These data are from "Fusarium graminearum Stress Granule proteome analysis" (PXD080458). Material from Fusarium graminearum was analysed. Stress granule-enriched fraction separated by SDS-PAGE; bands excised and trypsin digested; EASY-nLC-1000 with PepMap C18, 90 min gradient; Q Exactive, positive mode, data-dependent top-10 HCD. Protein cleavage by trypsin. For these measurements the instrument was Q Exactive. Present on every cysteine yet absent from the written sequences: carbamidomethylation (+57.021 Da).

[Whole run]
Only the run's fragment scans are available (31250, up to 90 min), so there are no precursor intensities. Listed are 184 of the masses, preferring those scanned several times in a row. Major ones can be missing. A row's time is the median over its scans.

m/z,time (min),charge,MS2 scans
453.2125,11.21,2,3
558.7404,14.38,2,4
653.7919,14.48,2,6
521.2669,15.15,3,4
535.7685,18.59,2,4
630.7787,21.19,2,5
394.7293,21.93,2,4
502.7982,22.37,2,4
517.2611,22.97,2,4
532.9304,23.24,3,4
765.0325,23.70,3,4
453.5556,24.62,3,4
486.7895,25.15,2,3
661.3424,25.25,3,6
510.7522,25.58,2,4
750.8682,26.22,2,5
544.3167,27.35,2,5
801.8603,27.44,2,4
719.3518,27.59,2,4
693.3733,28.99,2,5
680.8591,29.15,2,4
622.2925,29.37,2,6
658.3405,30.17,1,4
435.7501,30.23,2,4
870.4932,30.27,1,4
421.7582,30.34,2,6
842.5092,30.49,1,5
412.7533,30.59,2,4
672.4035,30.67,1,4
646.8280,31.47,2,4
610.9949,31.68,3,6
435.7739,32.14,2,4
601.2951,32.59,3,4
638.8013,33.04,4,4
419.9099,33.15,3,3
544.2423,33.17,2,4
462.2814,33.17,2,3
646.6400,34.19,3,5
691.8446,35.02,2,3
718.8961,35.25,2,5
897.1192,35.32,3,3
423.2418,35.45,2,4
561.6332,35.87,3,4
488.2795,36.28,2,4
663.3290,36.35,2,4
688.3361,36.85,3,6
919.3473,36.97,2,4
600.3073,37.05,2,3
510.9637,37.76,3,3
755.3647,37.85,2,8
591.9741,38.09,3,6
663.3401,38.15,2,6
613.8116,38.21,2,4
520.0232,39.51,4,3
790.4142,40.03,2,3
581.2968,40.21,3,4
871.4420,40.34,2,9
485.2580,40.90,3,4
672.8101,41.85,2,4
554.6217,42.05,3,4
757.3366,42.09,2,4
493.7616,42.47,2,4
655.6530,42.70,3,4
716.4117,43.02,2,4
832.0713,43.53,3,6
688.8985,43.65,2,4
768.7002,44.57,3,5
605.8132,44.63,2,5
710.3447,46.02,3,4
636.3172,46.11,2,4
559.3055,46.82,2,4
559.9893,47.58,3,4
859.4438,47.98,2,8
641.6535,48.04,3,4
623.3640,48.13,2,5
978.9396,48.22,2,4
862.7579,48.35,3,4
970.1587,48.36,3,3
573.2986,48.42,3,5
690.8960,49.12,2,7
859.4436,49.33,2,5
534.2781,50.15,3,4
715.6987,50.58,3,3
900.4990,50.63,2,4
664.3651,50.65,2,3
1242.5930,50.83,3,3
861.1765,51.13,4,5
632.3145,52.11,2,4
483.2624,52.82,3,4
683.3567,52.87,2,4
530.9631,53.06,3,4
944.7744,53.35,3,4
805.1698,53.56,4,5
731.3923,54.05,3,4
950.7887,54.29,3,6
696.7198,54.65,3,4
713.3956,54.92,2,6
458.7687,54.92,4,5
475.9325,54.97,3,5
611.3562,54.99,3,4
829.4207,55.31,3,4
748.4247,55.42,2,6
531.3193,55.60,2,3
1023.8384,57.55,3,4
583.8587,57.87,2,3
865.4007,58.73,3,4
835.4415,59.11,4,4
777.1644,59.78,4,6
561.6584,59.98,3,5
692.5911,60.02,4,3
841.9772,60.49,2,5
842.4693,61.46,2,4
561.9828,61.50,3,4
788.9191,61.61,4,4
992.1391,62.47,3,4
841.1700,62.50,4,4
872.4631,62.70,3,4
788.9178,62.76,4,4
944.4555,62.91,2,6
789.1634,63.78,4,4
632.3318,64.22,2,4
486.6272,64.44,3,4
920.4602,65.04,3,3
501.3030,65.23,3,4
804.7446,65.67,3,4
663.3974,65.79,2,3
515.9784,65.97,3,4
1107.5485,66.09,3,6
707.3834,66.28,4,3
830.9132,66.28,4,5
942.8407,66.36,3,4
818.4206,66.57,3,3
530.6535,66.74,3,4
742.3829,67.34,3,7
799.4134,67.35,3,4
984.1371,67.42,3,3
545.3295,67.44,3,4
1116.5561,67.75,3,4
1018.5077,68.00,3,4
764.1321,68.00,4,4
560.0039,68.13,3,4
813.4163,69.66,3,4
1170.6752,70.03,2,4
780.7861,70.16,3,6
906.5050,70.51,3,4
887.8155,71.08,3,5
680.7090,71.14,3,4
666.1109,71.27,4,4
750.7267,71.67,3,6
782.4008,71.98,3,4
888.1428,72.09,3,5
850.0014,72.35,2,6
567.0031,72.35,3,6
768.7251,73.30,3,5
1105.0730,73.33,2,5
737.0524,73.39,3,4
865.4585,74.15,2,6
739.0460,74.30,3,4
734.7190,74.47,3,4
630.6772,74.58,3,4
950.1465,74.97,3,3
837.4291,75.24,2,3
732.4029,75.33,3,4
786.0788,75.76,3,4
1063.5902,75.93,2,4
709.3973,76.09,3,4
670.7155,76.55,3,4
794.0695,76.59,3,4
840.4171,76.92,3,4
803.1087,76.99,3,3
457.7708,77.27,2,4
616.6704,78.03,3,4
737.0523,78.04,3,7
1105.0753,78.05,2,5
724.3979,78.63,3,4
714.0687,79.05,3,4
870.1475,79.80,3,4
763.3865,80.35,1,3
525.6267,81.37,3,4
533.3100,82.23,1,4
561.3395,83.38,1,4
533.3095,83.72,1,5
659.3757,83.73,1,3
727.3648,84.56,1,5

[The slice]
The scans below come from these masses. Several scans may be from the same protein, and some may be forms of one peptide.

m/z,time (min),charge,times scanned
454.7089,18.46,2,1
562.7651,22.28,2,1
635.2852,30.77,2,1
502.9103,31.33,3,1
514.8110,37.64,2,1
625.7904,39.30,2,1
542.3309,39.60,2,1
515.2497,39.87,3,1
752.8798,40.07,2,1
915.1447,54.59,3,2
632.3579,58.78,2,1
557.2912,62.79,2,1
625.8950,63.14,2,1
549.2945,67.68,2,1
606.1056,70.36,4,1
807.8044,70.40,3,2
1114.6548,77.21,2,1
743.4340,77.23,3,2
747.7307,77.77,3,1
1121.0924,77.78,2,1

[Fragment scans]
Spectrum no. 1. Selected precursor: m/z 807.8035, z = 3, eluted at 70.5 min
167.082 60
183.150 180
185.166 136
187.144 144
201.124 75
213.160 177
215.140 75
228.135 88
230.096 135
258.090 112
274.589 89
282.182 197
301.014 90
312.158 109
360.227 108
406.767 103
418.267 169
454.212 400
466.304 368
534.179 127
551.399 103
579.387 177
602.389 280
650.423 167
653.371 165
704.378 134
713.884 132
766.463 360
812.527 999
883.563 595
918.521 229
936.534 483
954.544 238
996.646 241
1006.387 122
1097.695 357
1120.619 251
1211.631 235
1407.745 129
Match: VLFVHGISTPCITLAPIALALSK (secure)
From: Uncharacterized protein (FUG_LOCUS477340, A0A4E9EJQ4, Gibberella zeae)
Fragment assignments:
y8 812.527
y9 883.563
b9-H2O 936.534
PIALA internal 466.304
b7 766.463
y11 1097.695
y6 602.389
y10 996.646
b9 954.544
b11 1211.631
LAP internal 282.182
b2 213.160
PIALAL internal 579.387
y4 418.267
IT-CO internal 187.144
a2 185.166
PC-CO internal 230.096
b13-H2O(2+) 704.378
b13-H2O 1407.745
PC internal 258.090
b3 360.227
y8(2+) 406.767
IT internal 215.140
y4-NH3(2+) 201.124

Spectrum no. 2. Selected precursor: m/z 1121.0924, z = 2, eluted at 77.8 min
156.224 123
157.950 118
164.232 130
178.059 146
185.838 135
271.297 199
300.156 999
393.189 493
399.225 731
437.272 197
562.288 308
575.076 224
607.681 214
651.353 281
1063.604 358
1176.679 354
Match: (ac)-GSIVYSTDSIIAILDGVHPNK (probable)
From: O-methyltransferase C-terminal domain-containing protein (MDCFG202_LOCUS232244, A0A8H3JN69, Gibberella zeae)
Fragment assignments:
b3 300.156
b4 399.225
y11 1176.679
b5 562.288
y6 651.353

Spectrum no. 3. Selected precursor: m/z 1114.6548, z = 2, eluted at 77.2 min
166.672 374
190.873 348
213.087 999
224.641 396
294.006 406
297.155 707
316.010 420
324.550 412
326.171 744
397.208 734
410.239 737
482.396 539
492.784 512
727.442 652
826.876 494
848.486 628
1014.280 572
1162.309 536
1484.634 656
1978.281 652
Match: AIPDLPAGALILQDLPEIIQK (uncertain)
From: O-methyltransferase C-terminal domain-containing protein (MDCFG202_LOCUS232244, A0A8H3JN69, Gibberella zeae), if the peptide is right
Fragment assignments:
b4 397.208
y6 727.442

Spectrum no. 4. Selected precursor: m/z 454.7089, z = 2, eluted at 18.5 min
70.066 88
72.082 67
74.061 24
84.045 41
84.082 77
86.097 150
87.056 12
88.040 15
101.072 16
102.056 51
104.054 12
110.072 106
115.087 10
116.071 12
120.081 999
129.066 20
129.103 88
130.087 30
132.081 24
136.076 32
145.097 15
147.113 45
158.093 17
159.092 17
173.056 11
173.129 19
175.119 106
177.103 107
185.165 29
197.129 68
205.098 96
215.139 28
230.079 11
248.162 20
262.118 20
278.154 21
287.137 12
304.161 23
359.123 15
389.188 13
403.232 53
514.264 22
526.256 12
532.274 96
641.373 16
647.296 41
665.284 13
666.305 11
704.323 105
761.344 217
Match: FGGDEVER (secure)
From: O-methyltransferase C-terminal domain-containing protein (MDCFG202_LOCUS232244, A0A8H3JN69, Gibberella zeae)
Fragment assignments:
Imm-F 120.081
y7 761.344
a2 177.103
y1 175.119
y6 704.323
b2 205.098
y4 532.274
Imm-V 72.082
y3 403.232
Imm-E 102.056
Imm-E-H2O 84.045
y5 647.296
y2 304.161
y4-H2O 514.264
b3 262.118
y1-NH3 158.093
Imm-D 88.040
GGDE internal 359.123
y2-NH3 287.137
GGD internal 230.079
GD internal 173.056

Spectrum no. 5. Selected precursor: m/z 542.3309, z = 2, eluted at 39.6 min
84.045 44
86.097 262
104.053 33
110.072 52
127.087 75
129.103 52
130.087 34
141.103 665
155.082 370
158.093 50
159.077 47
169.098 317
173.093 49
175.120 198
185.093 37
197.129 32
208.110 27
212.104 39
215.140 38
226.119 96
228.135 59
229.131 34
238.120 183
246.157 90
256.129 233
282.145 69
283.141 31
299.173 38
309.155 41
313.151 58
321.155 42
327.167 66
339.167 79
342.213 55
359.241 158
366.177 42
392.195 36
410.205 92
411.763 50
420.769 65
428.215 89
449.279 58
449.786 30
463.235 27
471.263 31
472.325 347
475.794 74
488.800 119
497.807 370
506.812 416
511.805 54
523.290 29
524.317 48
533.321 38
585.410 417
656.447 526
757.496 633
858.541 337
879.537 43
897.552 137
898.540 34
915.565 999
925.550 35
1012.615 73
Match: APGTTAILLAR (secure)
From: Uncharacterized protein (FUG_LOCUS477340, A0A4E9EJQ4, Gibberella zeae)
Fragment assignments:
y9 915.565
a2 141.103
y7 757.496
y6 656.447
y5 585.410
y10(2+) 506.812
y10-H2O(2+) 497.807
PG internal 155.082
y4 472.325
y8 858.541
b2 169.098
Imm-L/I 86.097
PGT internal 256.129
y1 175.120
PGT-H2O internal 238.120
y3 359.241
y9-H2O 897.552
b3 226.119
b5-H2O 410.205
y2 246.157
b5 428.215
PG-CO internal 127.087
y10 1012.615
b4 327.167
y8-H2O(2+) 420.769
y9-H2O(2+) 449.279
y3-NH3 342.213
y1-NH3 158.093
TA internal 173.093
GT internal 159.077
b4-H2O 309.155
a4 299.173
parent-H2O(2+) 533.321
y9-NH3 898.540
y2-NH3 229.131
b3-H2O 208.110

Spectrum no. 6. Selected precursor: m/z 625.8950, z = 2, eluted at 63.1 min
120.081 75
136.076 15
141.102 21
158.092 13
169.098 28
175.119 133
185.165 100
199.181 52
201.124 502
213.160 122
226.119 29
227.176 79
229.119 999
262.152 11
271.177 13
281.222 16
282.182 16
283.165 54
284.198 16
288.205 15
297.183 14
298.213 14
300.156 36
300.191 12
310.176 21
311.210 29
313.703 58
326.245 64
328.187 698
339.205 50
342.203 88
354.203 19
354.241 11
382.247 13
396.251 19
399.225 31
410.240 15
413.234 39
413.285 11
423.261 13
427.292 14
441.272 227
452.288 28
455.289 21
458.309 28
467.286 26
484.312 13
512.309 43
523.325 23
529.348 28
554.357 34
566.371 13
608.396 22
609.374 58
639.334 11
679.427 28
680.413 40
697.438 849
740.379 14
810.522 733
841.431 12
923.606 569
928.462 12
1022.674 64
Match: DLVLLAPAGLIR (secure)
From: Uncharacterized protein (FUG_LOCUS477340, A0A4E9EJQ4, Gibberella zeae)
Fragment assignments:
b2 229.119
y7 697.438
y8 810.522
b3 328.187
y9 923.606
a2 201.124
b4 441.272
y1 175.119
LV internal 213.160
LV-CO internal 185.165
LL internal 227.176
LVL internal 326.245
y10 1022.674
y6(2+) 313.703
y6-NH3 609.374
LL-CO internal 199.181
PAGL internal 339.205
y7-NH3 680.413
b5 554.357
PAG internal 226.119
y5 529.348
PAGLI internal 452.288
AP internal 169.098
y4 458.309
b3-H2O 310.176
AP-CO internal 141.102
LAP internal 282.182
GLI internal 284.198
y2 288.205
LLA internal 298.213
b4-H2O 423.261
y2-NH3 271.177
y1-NH3 158.092
a3 300.191

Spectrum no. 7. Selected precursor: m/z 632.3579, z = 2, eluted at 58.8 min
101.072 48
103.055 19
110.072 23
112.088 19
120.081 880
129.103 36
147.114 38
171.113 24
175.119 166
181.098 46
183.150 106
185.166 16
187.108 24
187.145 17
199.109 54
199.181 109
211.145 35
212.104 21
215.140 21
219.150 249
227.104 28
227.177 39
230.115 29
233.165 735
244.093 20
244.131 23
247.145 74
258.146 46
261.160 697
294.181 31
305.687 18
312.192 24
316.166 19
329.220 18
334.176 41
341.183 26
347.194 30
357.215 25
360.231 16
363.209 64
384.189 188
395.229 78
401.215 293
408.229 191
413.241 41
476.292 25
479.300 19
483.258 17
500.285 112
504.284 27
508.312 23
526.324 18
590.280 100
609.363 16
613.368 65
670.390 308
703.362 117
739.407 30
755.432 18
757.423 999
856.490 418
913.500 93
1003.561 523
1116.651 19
Match: FLFVSGLVPER (secure)
From: Uncharacterized protein (FUG_LOCUS477340, A0A4E9EJQ4, Gibberella zeae)
Fragment assignments:
y7 757.423
Imm-F 120.081
a2 233.165
b2 261.160
y9 1003.561
y8 856.490
y6 670.390
y3 401.215
FV-CO internal 219.150
b3 408.229
y3-NH3 384.189
y1 175.119
y4 500.285
FV internal 247.145
y5 613.368
PE-CO internal 199.109
SGL internal 258.146
FVS internal 334.176
y7-H2O 739.407
PE internal 227.104
VSGL internal 357.215
GL internal 171.113
VS internal 187.108
VSG internal 244.131
Imm-R-NH3 112.088
y10 1116.651
FVS-H2O internal 316.166
y4-NH3 483.258
LFV internal 360.231

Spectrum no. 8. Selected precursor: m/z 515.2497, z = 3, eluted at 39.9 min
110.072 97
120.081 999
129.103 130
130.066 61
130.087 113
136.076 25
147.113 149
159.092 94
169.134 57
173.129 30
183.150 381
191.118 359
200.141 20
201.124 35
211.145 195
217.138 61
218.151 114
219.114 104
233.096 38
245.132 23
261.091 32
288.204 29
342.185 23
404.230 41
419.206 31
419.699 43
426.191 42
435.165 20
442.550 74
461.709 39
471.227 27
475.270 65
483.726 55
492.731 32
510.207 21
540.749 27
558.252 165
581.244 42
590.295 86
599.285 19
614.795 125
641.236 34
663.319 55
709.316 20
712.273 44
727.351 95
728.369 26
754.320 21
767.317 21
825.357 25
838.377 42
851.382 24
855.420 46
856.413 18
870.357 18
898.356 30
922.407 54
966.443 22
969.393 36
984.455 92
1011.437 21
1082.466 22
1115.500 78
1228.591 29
Match: FAPLMEQHDAWAK (secure)
From: Uncharacterized protein (FUG_LOCUS477340, A0A4E9EJQ4, Gibberella zeae)
Fragment assignments:
Imm-F 120.081
PL-CO internal 183.150
a2 191.118
PL internal 211.145
y9(2+) 558.252
y1 147.113
y1-H2O 129.103
y10(2+) 614.795
y2 218.151
y1-NH3 130.087
b2 219.114
Imm-H 110.072
y6 727.351
Imm-W 159.092
y8 984.455
y5 590.295
y9 1115.500
y11(3+) 442.550
y4 475.270
LM-CO internal 217.138
y11(2+) 663.319
y8-H2O(2+) 483.726
y7 855.420
y7-NH3(2+) 419.699
y3 404.230
ME-CO internal 233.096
y2-NH3 201.124
y8(2+) 492.731
ME internal 261.091
y7-H2O(2+) 419.206
y10 1228.591
PLME internal 471.227
LM internal 245.132
PLM internal 342.185
y8-H2O 966.443
y2-H2O 200.141
PLMEQ internal 599.285

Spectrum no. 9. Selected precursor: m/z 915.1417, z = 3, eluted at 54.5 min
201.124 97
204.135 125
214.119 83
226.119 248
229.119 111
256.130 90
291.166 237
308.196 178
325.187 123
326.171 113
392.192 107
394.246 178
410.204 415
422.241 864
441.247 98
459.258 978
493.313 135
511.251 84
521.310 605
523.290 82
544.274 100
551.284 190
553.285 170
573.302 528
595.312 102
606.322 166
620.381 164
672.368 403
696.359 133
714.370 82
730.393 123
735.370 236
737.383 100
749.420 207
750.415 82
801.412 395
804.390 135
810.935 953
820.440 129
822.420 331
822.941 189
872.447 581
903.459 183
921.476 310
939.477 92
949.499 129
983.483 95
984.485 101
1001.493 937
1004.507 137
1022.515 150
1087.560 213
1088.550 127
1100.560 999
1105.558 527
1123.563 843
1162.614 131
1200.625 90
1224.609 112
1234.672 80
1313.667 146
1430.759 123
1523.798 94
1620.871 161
Match: PSPGAPVESVTTPPLNVVEAEVNPASGK (secure)
From: Uncharacterized protein (FUG_LOCUS477340, A0A4E9EJQ4, Gibberella zeae)
Fragment assignments:
y11 1100.560
y5 459.258
y16(2+) 810.935
y10 1001.493
PPLN internal 422.241
b12 1123.563
PPLNV internal 521.310
y9 872.447
y6 573.302
b12-H2O 1105.558
b5 410.204
y7 672.368
y8 801.412
b10 921.476
PGA internal 226.119
y3 291.166
b8 735.370
PGAPVE internal 551.284
b10-H2O 903.459
PPL internal 308.196
b7 606.322
PPLNVV internal 620.381
y16 1620.871
b11 1022.515
y13 1313.667
b11-H2O 1004.507
b9-H2O 804.390
y2 204.135
b15 1430.759
PLN internal 325.187
PVE internal 326.171
VE internal 229.119
b5-H2O 392.192
y10-H2O M+1 984.485
y5-H2O 441.247
VT internal 201.124
y10-H2O 983.483
y15 1523.798
PAS internal 256.130
NV internal 214.119

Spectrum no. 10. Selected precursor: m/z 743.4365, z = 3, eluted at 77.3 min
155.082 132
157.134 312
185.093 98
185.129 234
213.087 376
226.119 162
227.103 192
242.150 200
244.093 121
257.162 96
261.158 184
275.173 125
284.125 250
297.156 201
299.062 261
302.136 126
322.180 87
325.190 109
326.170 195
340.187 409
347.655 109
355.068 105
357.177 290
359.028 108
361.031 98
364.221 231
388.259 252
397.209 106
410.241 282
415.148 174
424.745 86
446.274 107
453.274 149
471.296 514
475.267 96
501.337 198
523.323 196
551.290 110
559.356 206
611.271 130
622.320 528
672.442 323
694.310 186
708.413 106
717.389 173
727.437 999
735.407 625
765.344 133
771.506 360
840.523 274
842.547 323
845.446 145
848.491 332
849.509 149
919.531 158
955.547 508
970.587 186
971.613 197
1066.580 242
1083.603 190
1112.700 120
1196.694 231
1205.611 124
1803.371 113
Match: AIPDLPAGALILQDLPEIIQK (probable) or AIPDLPAGLAILQDLPEIIQK (outside chance)
Two adjacent residues could be the other way round.
From: O-methyltransferase C-terminal domain-containing protein (MDCFG202_LOCUS232244, A0A8H3JN69, Gibberella zeae)
Fragment assignments for the leading candidate:
y6 727.437
b8 735.407
y8 955.547
LPE internal 340.187
a2 157.134
LQD internal 357.177
PAGAL internal 410.241
y7 840.523
y3 388.259
y9-NH3 1066.580
b2 185.129
y6(2+) 364.221
y10 1196.694
PAGA internal 297.156
GAL internal 242.150
y4 501.337
PAGALI internal 523.323
IPD internal 326.170
y9 1083.603
b8-H2O 717.389
PAG internal 226.119
b10 919.531
LPEI internal 453.274
y2 275.173
b4 397.209
y2-H2O 257.162
LPE-H2O internal 322.180

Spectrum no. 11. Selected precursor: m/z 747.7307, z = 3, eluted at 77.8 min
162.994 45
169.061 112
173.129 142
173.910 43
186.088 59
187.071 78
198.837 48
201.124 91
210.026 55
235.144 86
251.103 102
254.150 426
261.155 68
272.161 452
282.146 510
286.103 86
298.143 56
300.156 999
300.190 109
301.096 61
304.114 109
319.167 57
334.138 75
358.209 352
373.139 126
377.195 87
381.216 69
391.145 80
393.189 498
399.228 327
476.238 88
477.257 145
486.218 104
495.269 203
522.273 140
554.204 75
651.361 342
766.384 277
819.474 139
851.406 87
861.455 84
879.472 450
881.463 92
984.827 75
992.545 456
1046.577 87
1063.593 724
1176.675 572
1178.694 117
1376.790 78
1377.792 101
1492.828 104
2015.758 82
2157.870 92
Same neutral mass as scan 2, in a different charge state and at about the same time. The peaks in common include that scan's b3, b4, y6 and y11.
Match: (ac)-GSIVYSTDSIIAILDGVHPNK (secure)
From: O-methyltransferase C-terminal domain-containing protein (MDCFG202_LOCUS232244, A0A8H3JN69, Gibberella zeae)
Fragment assignments:
b3 300.156
y10 1063.593
y11 1176.675
b3-H2O 282.146
y9 992.545
a3 272.161
y8 879.472
y3 358.209
y6 651.361
b4 399.228
y7 766.384
y4 495.269
y4-H2O 477.257
SI-CO internal 173.129
b2-H2O 169.061
STD internal 304.114
SIV internal 300.190
YS internal 251.103
y13 M+1 1377.792
SI internal 201.124
y10-NH3 1046.577
STD-H2O internal 286.103
y8-H2O 861.455
STDS internal 391.145
y13 1376.790
b2 187.071
b4-H2O 381.216
y2 261.155

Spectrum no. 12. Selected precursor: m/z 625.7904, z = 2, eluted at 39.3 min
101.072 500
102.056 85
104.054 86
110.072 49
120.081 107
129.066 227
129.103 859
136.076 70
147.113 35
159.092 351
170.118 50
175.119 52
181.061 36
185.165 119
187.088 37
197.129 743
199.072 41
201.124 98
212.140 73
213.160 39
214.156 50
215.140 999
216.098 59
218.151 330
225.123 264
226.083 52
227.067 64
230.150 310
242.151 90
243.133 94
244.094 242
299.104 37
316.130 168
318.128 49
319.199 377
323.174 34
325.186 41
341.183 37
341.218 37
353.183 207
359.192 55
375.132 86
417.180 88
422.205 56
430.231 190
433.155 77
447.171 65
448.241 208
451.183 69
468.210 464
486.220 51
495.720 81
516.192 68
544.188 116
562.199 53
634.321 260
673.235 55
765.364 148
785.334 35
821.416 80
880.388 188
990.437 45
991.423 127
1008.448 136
Match: EIQDMWETKA (secure)
From: Uncharacterized protein (FUG_LOCUS477340, A0A4E9EJQ4, Gibberella zeae)
Fragment assignments:
a2 215.140
Imm-Q 101.072
b4-H2O 468.210
y3 319.199
Imm-W 159.092
y2 218.151
TK internal 230.150
b2-H2O 225.123
y5 634.321
QD internal 244.094
y4 448.241
b3-H2O 353.183
y4-H2O 430.231
y7 880.388
WE internal 316.130
y6 765.364
y8 1008.448
y8-NH3 991.423
y2-NH3 201.124
b2 243.133
IQ internal 242.151
WET internal 417.180
QDM internal 375.132
Imm-M 104.054
a1 102.056
y8-H2O(2+) 495.720
DMW internal 433.155
TK-H2O internal 212.140
MWE internal 447.171
QD-CO internal 216.098
ETK internal 359.192
DMWE internal 562.199
b4 486.220
IQ-CO internal 214.156
MW internal 318.128
y8-H2O 990.437
ETK-H2O internal 341.183
b6-H2O 785.334

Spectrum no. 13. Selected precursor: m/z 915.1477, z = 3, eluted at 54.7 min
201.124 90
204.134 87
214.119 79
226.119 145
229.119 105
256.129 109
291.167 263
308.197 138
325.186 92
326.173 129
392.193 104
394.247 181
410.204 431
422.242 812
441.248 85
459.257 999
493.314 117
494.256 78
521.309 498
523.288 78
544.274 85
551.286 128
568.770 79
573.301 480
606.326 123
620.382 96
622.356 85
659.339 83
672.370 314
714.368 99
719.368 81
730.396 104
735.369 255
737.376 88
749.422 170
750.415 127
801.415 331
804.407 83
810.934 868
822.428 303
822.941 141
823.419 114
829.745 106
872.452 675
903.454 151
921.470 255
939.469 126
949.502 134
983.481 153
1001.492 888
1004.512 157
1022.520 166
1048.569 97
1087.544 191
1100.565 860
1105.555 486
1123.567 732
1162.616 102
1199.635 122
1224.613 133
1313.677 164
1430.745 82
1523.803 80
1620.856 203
Same precursor as scan 9 and at about the same time. Recurring here: that scan's y8, y9, y10, y11, y13, y15, y16 and y16(2+).
Match: PSPGAPVESVTTPPLNVVEAEVNPASGK (secure)
From: Uncharacterized protein (FUG_LOCUS477340, A0A4E9EJQ4, Gibberella zeae)
Fragment assignments:
y5 459.257
y10 1001.492
y16(2+) 810.934
y11 1100.565
PPLN internal 422.242
b12 1123.567
y9 872.452
PPLNV internal 521.309
b12-H2O 1105.555
y6 573.301
b5 410.204
y8 801.415
y7 672.370
y3 291.167
b8 735.369
b10 921.470
y16 1620.856
b11 1022.520
y13 1313.677
b11-H2O 1004.512
y10-H2O 983.481
b10-H2O 903.454
PGA internal 226.119
PPL internal 308.197
PVE internal 326.173
PGAPVE internal 551.286
b7 606.326
y12 1199.635
PAS internal 256.129
VE internal 229.119
b5-H2O 392.193
PPLNVV internal 620.382
PLN internal 325.186
VT internal 201.124
y2 204.134
y5-H2O 441.248
b15 1430.745
y15 1523.803
NV internal 214.119

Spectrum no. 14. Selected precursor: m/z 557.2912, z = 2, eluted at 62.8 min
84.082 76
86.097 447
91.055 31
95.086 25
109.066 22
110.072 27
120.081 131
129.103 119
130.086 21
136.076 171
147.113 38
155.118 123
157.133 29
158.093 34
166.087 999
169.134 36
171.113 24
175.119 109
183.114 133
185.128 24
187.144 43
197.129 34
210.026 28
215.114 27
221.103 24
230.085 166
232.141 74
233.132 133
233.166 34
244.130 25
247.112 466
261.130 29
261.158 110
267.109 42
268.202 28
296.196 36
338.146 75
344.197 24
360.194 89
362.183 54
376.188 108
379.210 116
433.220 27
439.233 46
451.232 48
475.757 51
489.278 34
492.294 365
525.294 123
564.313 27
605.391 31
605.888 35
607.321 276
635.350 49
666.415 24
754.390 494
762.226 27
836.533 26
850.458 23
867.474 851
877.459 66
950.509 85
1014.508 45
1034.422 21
Match: VM(ox)LFDLFGR (secure)
From: Uncharacterized protein (FUG_LOCUS477340, A0A4E9EJQ4, Gibberella zeae)
Fragment assignments:
y7 867.474
y6 754.390
b2 247.112
Imm-L/I 86.097
y4 492.294
y5 607.321
b2-CH4SO 183.114
Imm-F 120.081
parent-CH4SO(2+) 525.294
y3 379.210
y1 175.119
LFD internal 376.188
b3 360.194
y8-CH4SO 950.509
y2 232.141
y3-NH3 362.183
y8 1014.508
b3-CH4SO 296.196
y1-NH3 158.093
y2-NH3 215.114

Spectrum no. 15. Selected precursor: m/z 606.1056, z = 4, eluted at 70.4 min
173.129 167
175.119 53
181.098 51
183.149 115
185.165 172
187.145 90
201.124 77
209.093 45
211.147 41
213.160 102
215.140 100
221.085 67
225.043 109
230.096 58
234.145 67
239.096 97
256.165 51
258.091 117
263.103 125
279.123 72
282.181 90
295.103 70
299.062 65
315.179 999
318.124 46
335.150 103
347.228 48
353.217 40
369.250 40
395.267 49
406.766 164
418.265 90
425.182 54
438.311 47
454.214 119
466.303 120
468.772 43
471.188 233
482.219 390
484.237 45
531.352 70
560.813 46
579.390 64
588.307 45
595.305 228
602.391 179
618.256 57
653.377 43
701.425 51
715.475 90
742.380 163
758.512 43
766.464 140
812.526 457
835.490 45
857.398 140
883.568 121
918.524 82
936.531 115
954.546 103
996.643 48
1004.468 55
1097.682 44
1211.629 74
The same neutral mass as scan 1, in a different charge state and at about the same time. Shared peaks include scan 1's b11, y4, y6, y8, y8(2+), y9, y10 and y11.
Match: VLFVHGISTPCITLAPIALALSK (secure)
From: Uncharacterized protein (FUG_LOCUS477340, A0A4E9EJQ4, Gibberella zeae)
Fragment assignments:
y8 812.526
y6 602.391
a2 185.165
y8(2+) 406.766
b7 766.464
y9 883.568
PIALA internal 466.303
b9-H2O 936.531
b9 954.546
b2 213.160
y4 418.265
LAP internal 282.181
y7 715.475
y4-NH3(2+) 201.124
b11 1211.629
y5 531.352
y2 234.145
PIALAL internal 579.390
ALA internal 256.165
LAPI internal 395.267
y3 347.228
y10 996.643
b8-H2O 835.490
y11 1097.682
b6 653.377
b9-H2O(2+) 468.772
APIA internal 353.217
IALA internal 369.250

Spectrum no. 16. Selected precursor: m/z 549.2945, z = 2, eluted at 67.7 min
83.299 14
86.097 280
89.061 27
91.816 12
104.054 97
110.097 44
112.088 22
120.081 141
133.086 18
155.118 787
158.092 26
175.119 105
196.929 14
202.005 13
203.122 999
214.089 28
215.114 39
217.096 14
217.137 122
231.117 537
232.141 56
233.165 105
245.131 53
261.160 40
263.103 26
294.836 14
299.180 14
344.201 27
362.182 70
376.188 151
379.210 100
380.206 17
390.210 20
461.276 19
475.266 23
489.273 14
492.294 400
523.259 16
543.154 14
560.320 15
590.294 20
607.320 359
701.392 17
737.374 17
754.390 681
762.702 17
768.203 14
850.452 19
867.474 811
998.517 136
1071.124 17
Relative to scan 14, the neutral mass is about 15.99 Da lighter. Recurring here: that scan's y1, y2, y3, y4, y5, y6 and y7. Shifted by that mass: scan 14's b2 to 231.117, b3 to 344.201, y8 to 998.517.
Match: VMLFDLFGR (secure)
From: Uncharacterized protein (FUG_LOCUS477340, A0A4E9EJQ4, Gibberella zeae)
Fragment assignments:
a2 203.122
y7 867.474
y6 754.390
b2 231.117
y4 492.294
y5 607.320
Imm-L/I 86.097
LFD internal 376.188
Imm-F 120.081
y8 998.517
ML-CO internal 217.137
y1 175.119
LF-CO internal 233.165
y3 379.210
Imm-M 104.054
y3-NH3 362.182
y2 232.141
ML internal 245.131
LF internal 261.160
y2-NH3 215.114
b3 344.201
FD internal 263.103
y1-NH3 158.092
y4-NH3 475.266
Imm-R-NH3 112.088
y5-NH3 590.294
y7-NH3 850.452
FDLF internal 523.259
LFDL internal 489.273

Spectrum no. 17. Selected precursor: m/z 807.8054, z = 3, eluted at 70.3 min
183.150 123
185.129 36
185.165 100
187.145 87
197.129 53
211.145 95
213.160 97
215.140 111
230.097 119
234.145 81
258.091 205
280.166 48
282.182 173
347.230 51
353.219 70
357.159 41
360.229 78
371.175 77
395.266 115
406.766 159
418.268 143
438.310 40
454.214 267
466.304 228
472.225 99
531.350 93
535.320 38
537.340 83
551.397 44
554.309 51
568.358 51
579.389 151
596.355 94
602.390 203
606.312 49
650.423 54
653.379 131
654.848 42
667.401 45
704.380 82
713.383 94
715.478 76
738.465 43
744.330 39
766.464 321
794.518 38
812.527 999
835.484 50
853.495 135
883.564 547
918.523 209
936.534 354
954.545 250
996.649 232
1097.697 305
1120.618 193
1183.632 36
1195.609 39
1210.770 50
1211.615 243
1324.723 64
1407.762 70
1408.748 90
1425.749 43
Same neutral mass as scan 15, at another charge and at about the same time. Recurring here: that scan's y5, y6, y7, y8, y8(2+), y9, y10 and y11.
Match: VLFVHGISTPCITLAPIALALSK (secure)
From: Uncharacterized protein (FUG_LOCUS477340, A0A4E9EJQ4, Gibberella zeae)
Fragment assignments:
y8 812.527
y9 883.564
b9-H2O 936.534
b7 766.464
y11 1097.697
b9 954.545
y10 996.649
PIALA internal 466.304
PC internal 258.091
y6 602.390
LAP internal 282.182
y8(2+) 406.766
PIALAL internal 579.389
y4 418.268
b8 853.495
b6 653.379
PI-CO internal 183.150
PC-CO internal 230.097
LAPI internal 395.266
IT internal 215.140
a2 185.165
TPCI internal 472.225
b2 213.160
PI internal 211.145
b5 596.355
b13(2+) 713.383
y5 531.350
IT-CO internal 187.145
b13-H2O(2+) 704.380
y2 234.145
b3 360.229
PCI internal 371.175
y7 715.478
APIA internal 353.219
b13-H2O 1407.762
b12 1324.723
IT-H2O internal 197.129
a5 568.358
y3 347.230
b8-H2O 835.484
y12 1210.770
b11(2+) 606.312
b13 1425.749
a7 738.465
y8-H2O 794.518
LA internal 185.129

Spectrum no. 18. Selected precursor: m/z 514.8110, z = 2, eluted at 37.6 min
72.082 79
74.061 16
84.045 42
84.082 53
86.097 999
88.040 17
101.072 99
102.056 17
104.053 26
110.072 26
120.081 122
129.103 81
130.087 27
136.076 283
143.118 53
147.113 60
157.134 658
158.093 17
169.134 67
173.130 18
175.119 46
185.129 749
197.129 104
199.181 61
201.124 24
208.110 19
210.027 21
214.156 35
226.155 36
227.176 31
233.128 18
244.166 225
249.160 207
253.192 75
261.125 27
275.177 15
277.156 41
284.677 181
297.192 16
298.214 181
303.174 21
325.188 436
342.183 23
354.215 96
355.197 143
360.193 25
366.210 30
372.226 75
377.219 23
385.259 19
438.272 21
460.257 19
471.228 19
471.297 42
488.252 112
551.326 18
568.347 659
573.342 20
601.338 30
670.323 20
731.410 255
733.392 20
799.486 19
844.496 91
Match: ALLYPVQPK (secure)
From: Uncharacterized protein (FUG_LOCUS477340, A0A4E9EJQ4, Gibberella zeae)
Fragment assignments:
Imm-L/I 86.097
b2 185.129
y5 568.347
a2 157.134
PVQ internal 325.188
Imm-Y 136.076
y6 731.410
y2 244.166
LY-CO internal 249.160
y5(2+) 284.677
b3 298.214
y3-NH3 355.197
YPVQ internal 488.252
PV internal 197.129
Imm-Q 101.072
y3-H2O 354.215
y7 844.496
y1-H2O 129.103
Imm-V 72.082
y3 372.226
PV-CO internal 169.134
LL-CO internal 199.181
y1 147.113
Imm-K-NH3 84.082
y4 471.297
Imm-Q-NH3 84.045
LY internal 277.156
y2-H2O 226.155
LL internal 227.176
y6(2+) 366.210
y1-NH3 130.087
YP internal 261.125
YPV internal 360.193
YP-CO internal 233.128
y5-NH3 551.326

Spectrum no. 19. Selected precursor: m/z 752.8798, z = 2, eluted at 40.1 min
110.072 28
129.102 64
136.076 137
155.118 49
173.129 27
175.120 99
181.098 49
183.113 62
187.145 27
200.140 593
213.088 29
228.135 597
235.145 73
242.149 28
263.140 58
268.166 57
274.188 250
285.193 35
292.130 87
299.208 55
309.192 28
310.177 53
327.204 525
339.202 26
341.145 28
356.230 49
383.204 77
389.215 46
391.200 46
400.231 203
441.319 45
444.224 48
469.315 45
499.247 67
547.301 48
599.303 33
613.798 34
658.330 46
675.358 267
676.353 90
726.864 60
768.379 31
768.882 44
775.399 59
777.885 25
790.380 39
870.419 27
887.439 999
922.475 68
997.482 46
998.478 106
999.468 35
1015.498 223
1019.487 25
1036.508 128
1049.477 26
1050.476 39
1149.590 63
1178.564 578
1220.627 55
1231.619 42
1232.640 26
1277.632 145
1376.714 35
Match: NLVYQPDQFPGAR (secure)
From: Uncharacterized protein (FUG_LOCUS477340, A0A4E9EJQ4, Gibberella zeae)
Fragment assignments:
y8 887.439
b2 228.135
a2 200.140
y10 1178.564
b3 327.204
y6 675.358
y9 1015.498
y4 400.231
y11 1277.632
Imm-Y 136.076
y9-NH3 998.478
y1 175.120
YQ internal 292.130
y4-NH3 383.204
VY-CO internal 235.145
y9-H2O(2+) 499.247
VY internal 263.140
a3 299.208
b3-NH3 310.177
y8(2+) 444.224
y5 547.301
y6-NH3 658.330
y9-H2O 997.482
VYQ internal 391.200
y7 790.380
PD internal 213.088
b3-H2O 309.192
QPD internal 341.145
y8-NH3 870.419
Likely also present: KGVAINFVTADDVR (2+), giving y2 274.188, b3 285.193, b4 356.230, y3 389.215, b5 469.315, y7 775.399, y9 1036.508, y10 1149.590, y11 1220.627, y13 1376.714

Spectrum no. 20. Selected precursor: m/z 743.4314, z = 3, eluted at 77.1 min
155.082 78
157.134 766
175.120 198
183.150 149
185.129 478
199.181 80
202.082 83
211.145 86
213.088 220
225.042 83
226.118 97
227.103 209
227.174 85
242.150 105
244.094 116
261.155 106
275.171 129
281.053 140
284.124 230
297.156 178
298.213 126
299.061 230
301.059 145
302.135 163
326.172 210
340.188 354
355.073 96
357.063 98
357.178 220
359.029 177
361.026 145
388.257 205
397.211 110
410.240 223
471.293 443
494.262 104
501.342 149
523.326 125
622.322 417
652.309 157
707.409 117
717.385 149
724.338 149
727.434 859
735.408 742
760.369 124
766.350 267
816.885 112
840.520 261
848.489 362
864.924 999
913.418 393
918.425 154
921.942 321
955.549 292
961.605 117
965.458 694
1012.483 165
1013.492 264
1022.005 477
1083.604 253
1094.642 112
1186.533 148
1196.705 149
The same precursor as scan 10 and at about the same time. Recurring here: that scan's y2, y3, y4, y6, y7, y8, y9 and y10.
Match: AIPDLPAGALILQDLPEIIQK (probable)
From: O-methyltransferase C-terminal domain-containing protein (MDCFG202_LOCUS232244, A0A8H3JN69, Gibberella zeae)
Fragment assignments:
y6 727.434
a2 157.134
b8 735.408
b2 185.129
LPE internal 340.188
y8 955.549
y7 840.520
y9 1083.604
PAGAL internal 410.240
LQD internal 357.178
IPD internal 326.172
y3 388.257
PAGA internal 297.156
b8-H2O 717.385
y10 1196.705
y4 501.342
y2 275.171
ALI internal 298.213
PAGALI internal 523.326
a8 707.409
b4 397.211
GAL internal 242.150
PDLPA internal 494.262
PAG internal 226.118

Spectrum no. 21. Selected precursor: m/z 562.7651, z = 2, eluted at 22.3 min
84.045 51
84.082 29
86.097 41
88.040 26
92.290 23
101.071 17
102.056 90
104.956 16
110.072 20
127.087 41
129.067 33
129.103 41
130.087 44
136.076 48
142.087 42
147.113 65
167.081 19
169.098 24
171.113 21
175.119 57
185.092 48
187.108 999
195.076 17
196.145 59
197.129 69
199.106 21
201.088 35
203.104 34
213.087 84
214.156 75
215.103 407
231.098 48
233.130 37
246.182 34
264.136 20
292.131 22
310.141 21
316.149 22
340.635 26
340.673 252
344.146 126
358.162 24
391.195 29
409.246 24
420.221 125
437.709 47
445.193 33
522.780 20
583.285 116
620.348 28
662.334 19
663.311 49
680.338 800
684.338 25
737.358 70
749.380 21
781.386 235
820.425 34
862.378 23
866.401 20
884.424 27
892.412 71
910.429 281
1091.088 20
Match: DVETPYGSTR (secure)
From: Uncharacterized protein (FUG_LOCUS477340, A0A4E9EJQ4, Gibberella zeae)
Fragment assignments:
a2 187.108
y6 680.338
b2 215.103
y8 910.429
y6(2+) 340.673
y7 781.386
b3 344.146
y4 420.221
y5 583.285
Imm-E 102.056
ET-H2O internal 213.087
y8-H2O 892.412
y1 175.119
Imm-E-H2O 84.045
y6-NH3 663.311
Imm-Y 136.076
ET internal 231.098
ET-CO internal 203.104
b4 445.193
y7(2+) 391.195
a1 88.040
a3 316.149

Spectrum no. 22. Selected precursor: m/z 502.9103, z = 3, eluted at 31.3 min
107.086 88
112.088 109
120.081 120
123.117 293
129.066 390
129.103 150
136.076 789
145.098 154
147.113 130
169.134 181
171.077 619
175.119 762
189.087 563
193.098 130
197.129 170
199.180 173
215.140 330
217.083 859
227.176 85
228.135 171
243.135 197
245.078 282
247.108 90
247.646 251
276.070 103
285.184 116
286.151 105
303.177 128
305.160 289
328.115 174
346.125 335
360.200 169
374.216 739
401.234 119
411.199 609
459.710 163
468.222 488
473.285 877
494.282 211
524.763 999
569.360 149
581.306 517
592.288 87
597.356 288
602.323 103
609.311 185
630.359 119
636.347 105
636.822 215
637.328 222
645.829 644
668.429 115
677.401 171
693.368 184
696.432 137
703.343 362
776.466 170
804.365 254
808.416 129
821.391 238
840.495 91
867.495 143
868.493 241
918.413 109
Match: TDEIINPDDYRR (secure)
From: Uncharacterized protein (FUG_LOCUS477340, A0A4E9EJQ4, Gibberella zeae)
Fragment assignments:
y8(2+) 524.763
b2 217.083
Imm-Y 136.076
y1 175.119
y10(2+) 645.829
y6(2+) 411.199
a2 189.087
y9(2+) 581.306
y7(2+) 468.222
y11(2+) 703.343
b3 346.125
EI-CO internal 215.140
y4(2+) 305.160
DE internal 245.078
y6-NH3 804.365
y3(2+) 247.646
y6 821.391
y10-H2O(2+) M+1 637.328
y10-H2O(2+) 636.822
y3 494.282
EI internal 243.135
y4 609.311
b3-H2O 328.115
II-CO internal 199.180
IN internal 228.135
y7-NH3(2+) 459.710
y7-NH3 918.413
Imm-R-NH3 112.088
y4-NH3 592.288
II internal 227.176
Likely also present: LMRPVVNGYVAQR (3+), giving y2 303.177, y3 374.216, b3 401.234, y4 473.285, b5 597.356, y5 636.347, y6 693.368, b8 867.495

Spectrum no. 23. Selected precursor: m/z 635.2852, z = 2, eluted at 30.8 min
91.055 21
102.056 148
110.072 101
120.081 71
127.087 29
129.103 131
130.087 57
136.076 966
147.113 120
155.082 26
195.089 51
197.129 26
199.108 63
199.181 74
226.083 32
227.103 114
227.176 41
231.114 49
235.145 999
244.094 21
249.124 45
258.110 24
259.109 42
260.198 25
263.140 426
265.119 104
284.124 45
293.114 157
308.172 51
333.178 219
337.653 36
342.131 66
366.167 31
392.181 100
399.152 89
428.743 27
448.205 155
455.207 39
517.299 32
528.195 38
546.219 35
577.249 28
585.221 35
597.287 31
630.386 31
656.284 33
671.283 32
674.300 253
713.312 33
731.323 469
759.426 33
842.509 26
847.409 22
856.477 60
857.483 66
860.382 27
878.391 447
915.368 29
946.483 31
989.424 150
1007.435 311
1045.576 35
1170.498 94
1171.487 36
Match: VYEFGPEDGEK (secure)
From: Uncharacterized protein (FUG_LOCUS477340, A0A4E9EJQ4, Gibberella zeae)
Fragment assignments:
a2 235.145
Imm-Y 136.076
y7 731.323
y8 878.391
b2 263.140
y9 1007.435
y6 674.300
y3 333.178
YE internal 293.114
y4 448.205
y9-H2O 989.424
Imm-E 102.056
y1-H2O 129.103
y1 147.113
PE internal 227.103
YE-CO internal 265.119
b3 392.181
y10 1170.498
GPED internal 399.152
Imm-F 120.081
PED internal 342.131
PE-CO internal 199.108
y1-NH3 130.087
GPE internal 284.124
PEDGE internal 528.195
y6(2+) 337.653
y6-H2O 656.284
y7-H2O 713.312
y7(2+) 366.167
GP-CO internal 127.087
y5 577.249
y8-H2O 860.382
GP internal 155.082

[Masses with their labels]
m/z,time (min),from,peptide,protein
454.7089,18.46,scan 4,FGGDEVER,O-methyltransferase C-terminal domain-containing protein (A0A8H3JN69)
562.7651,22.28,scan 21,DVETPYGSTR,Uncharacterized protein (A0A4E9EJQ4)
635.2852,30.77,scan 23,VYEFGPEDGEK,Uncharacterized protein (A0A4E9EJQ4)
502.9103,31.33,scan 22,TDEIINPDDYRR,Uncharacterized protein (A0A4E9EJQ4)
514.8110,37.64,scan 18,ALLYPVQPK,Uncharacterized protein (A0A4E9EJQ4)
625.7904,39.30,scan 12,EIQDMWETKA,Uncharacterized protein (A0A4E9EJQ4)
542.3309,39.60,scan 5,APGTTAILLAR,Uncharacterized protein (A0A4E9EJQ4)
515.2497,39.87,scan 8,FAPLMEQHDAWAK,Uncharacterized protein (A0A4E9EJQ4)
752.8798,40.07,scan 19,NLVYQPDQFPGAR,Uncharacterized protein (A0A4E9EJQ4)
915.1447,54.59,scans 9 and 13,PSPGAPVESVTTPPLNVVEAEVNPASGK,Uncharacterized protein (A0A4E9EJQ4)
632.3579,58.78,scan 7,FLFVSGLVPER,Uncharacterized protein (A0A4E9EJQ4)
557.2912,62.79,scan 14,VM(ox)LFDLFGR,Uncharacterized protein (A0A4E9EJQ4)
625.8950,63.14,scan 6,DLVLLAPAGLIR,Uncharacterized protein (A0A4E9EJQ4)
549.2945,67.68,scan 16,VMLFDLFGR,Uncharacterized protein (A0A4E9EJQ4)
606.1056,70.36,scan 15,VLFVHGISTPCITLAPIALALSK,Uncharacterized protein (A0A4E9EJQ4)
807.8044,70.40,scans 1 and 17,VLFVHGISTPCITLAPIALALSK,Uncharacterized protein (A0A4E9EJQ4)
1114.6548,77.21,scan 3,AIPDLPAGALILQDLPEIIQK (uncertain),"O-methyltransferase C-terminal domain-containing protein (A0A8H3JN69), if the peptide is right"
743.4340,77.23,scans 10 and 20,AIPDLPAGALILQDLPEIIQK,O-methyltransferase C-terminal domain-containing protein (A0A8H3JN69)
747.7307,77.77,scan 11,(ac)-GSIVYSTDSIIAILDGVHPNK,O-methyltransferase C-terminal domain-containing protein (A0A8H3JN69)
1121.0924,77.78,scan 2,(ac)-GSIVYSTDSIIAILDGVHPNK,O-methyltransferase C-terminal domain-containing protein (A0A8H3JN69)

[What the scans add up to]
- Scans 1, 5, 6, 7, 8, 9, 12, 13, 14, 15, 16, 17, 18, 19, 21, 22 and 23: 13 peptides of Uncharacterized protein (FUG_LOCUS477340, A0A4E9EJQ4, Gibberella zeae). These scans cover residues 910-918, 939-995, 1000-1008, 1070-1081, 1091-1101, 1121-1148, 1181-1193, 1198-1220 and 1254-1263 of its 1263 residues.
- Scans 2, 4, 10, 11 and 20: 3 peptides of O-methyltransferase C-terminal domain-containing protein (MDCFG202_LOCUS232244, A0A8H3JN69, Gibberella zeae). These scans cover residues 28-56 and 279-299 of its 424 residues. Scan 3 may belong here too.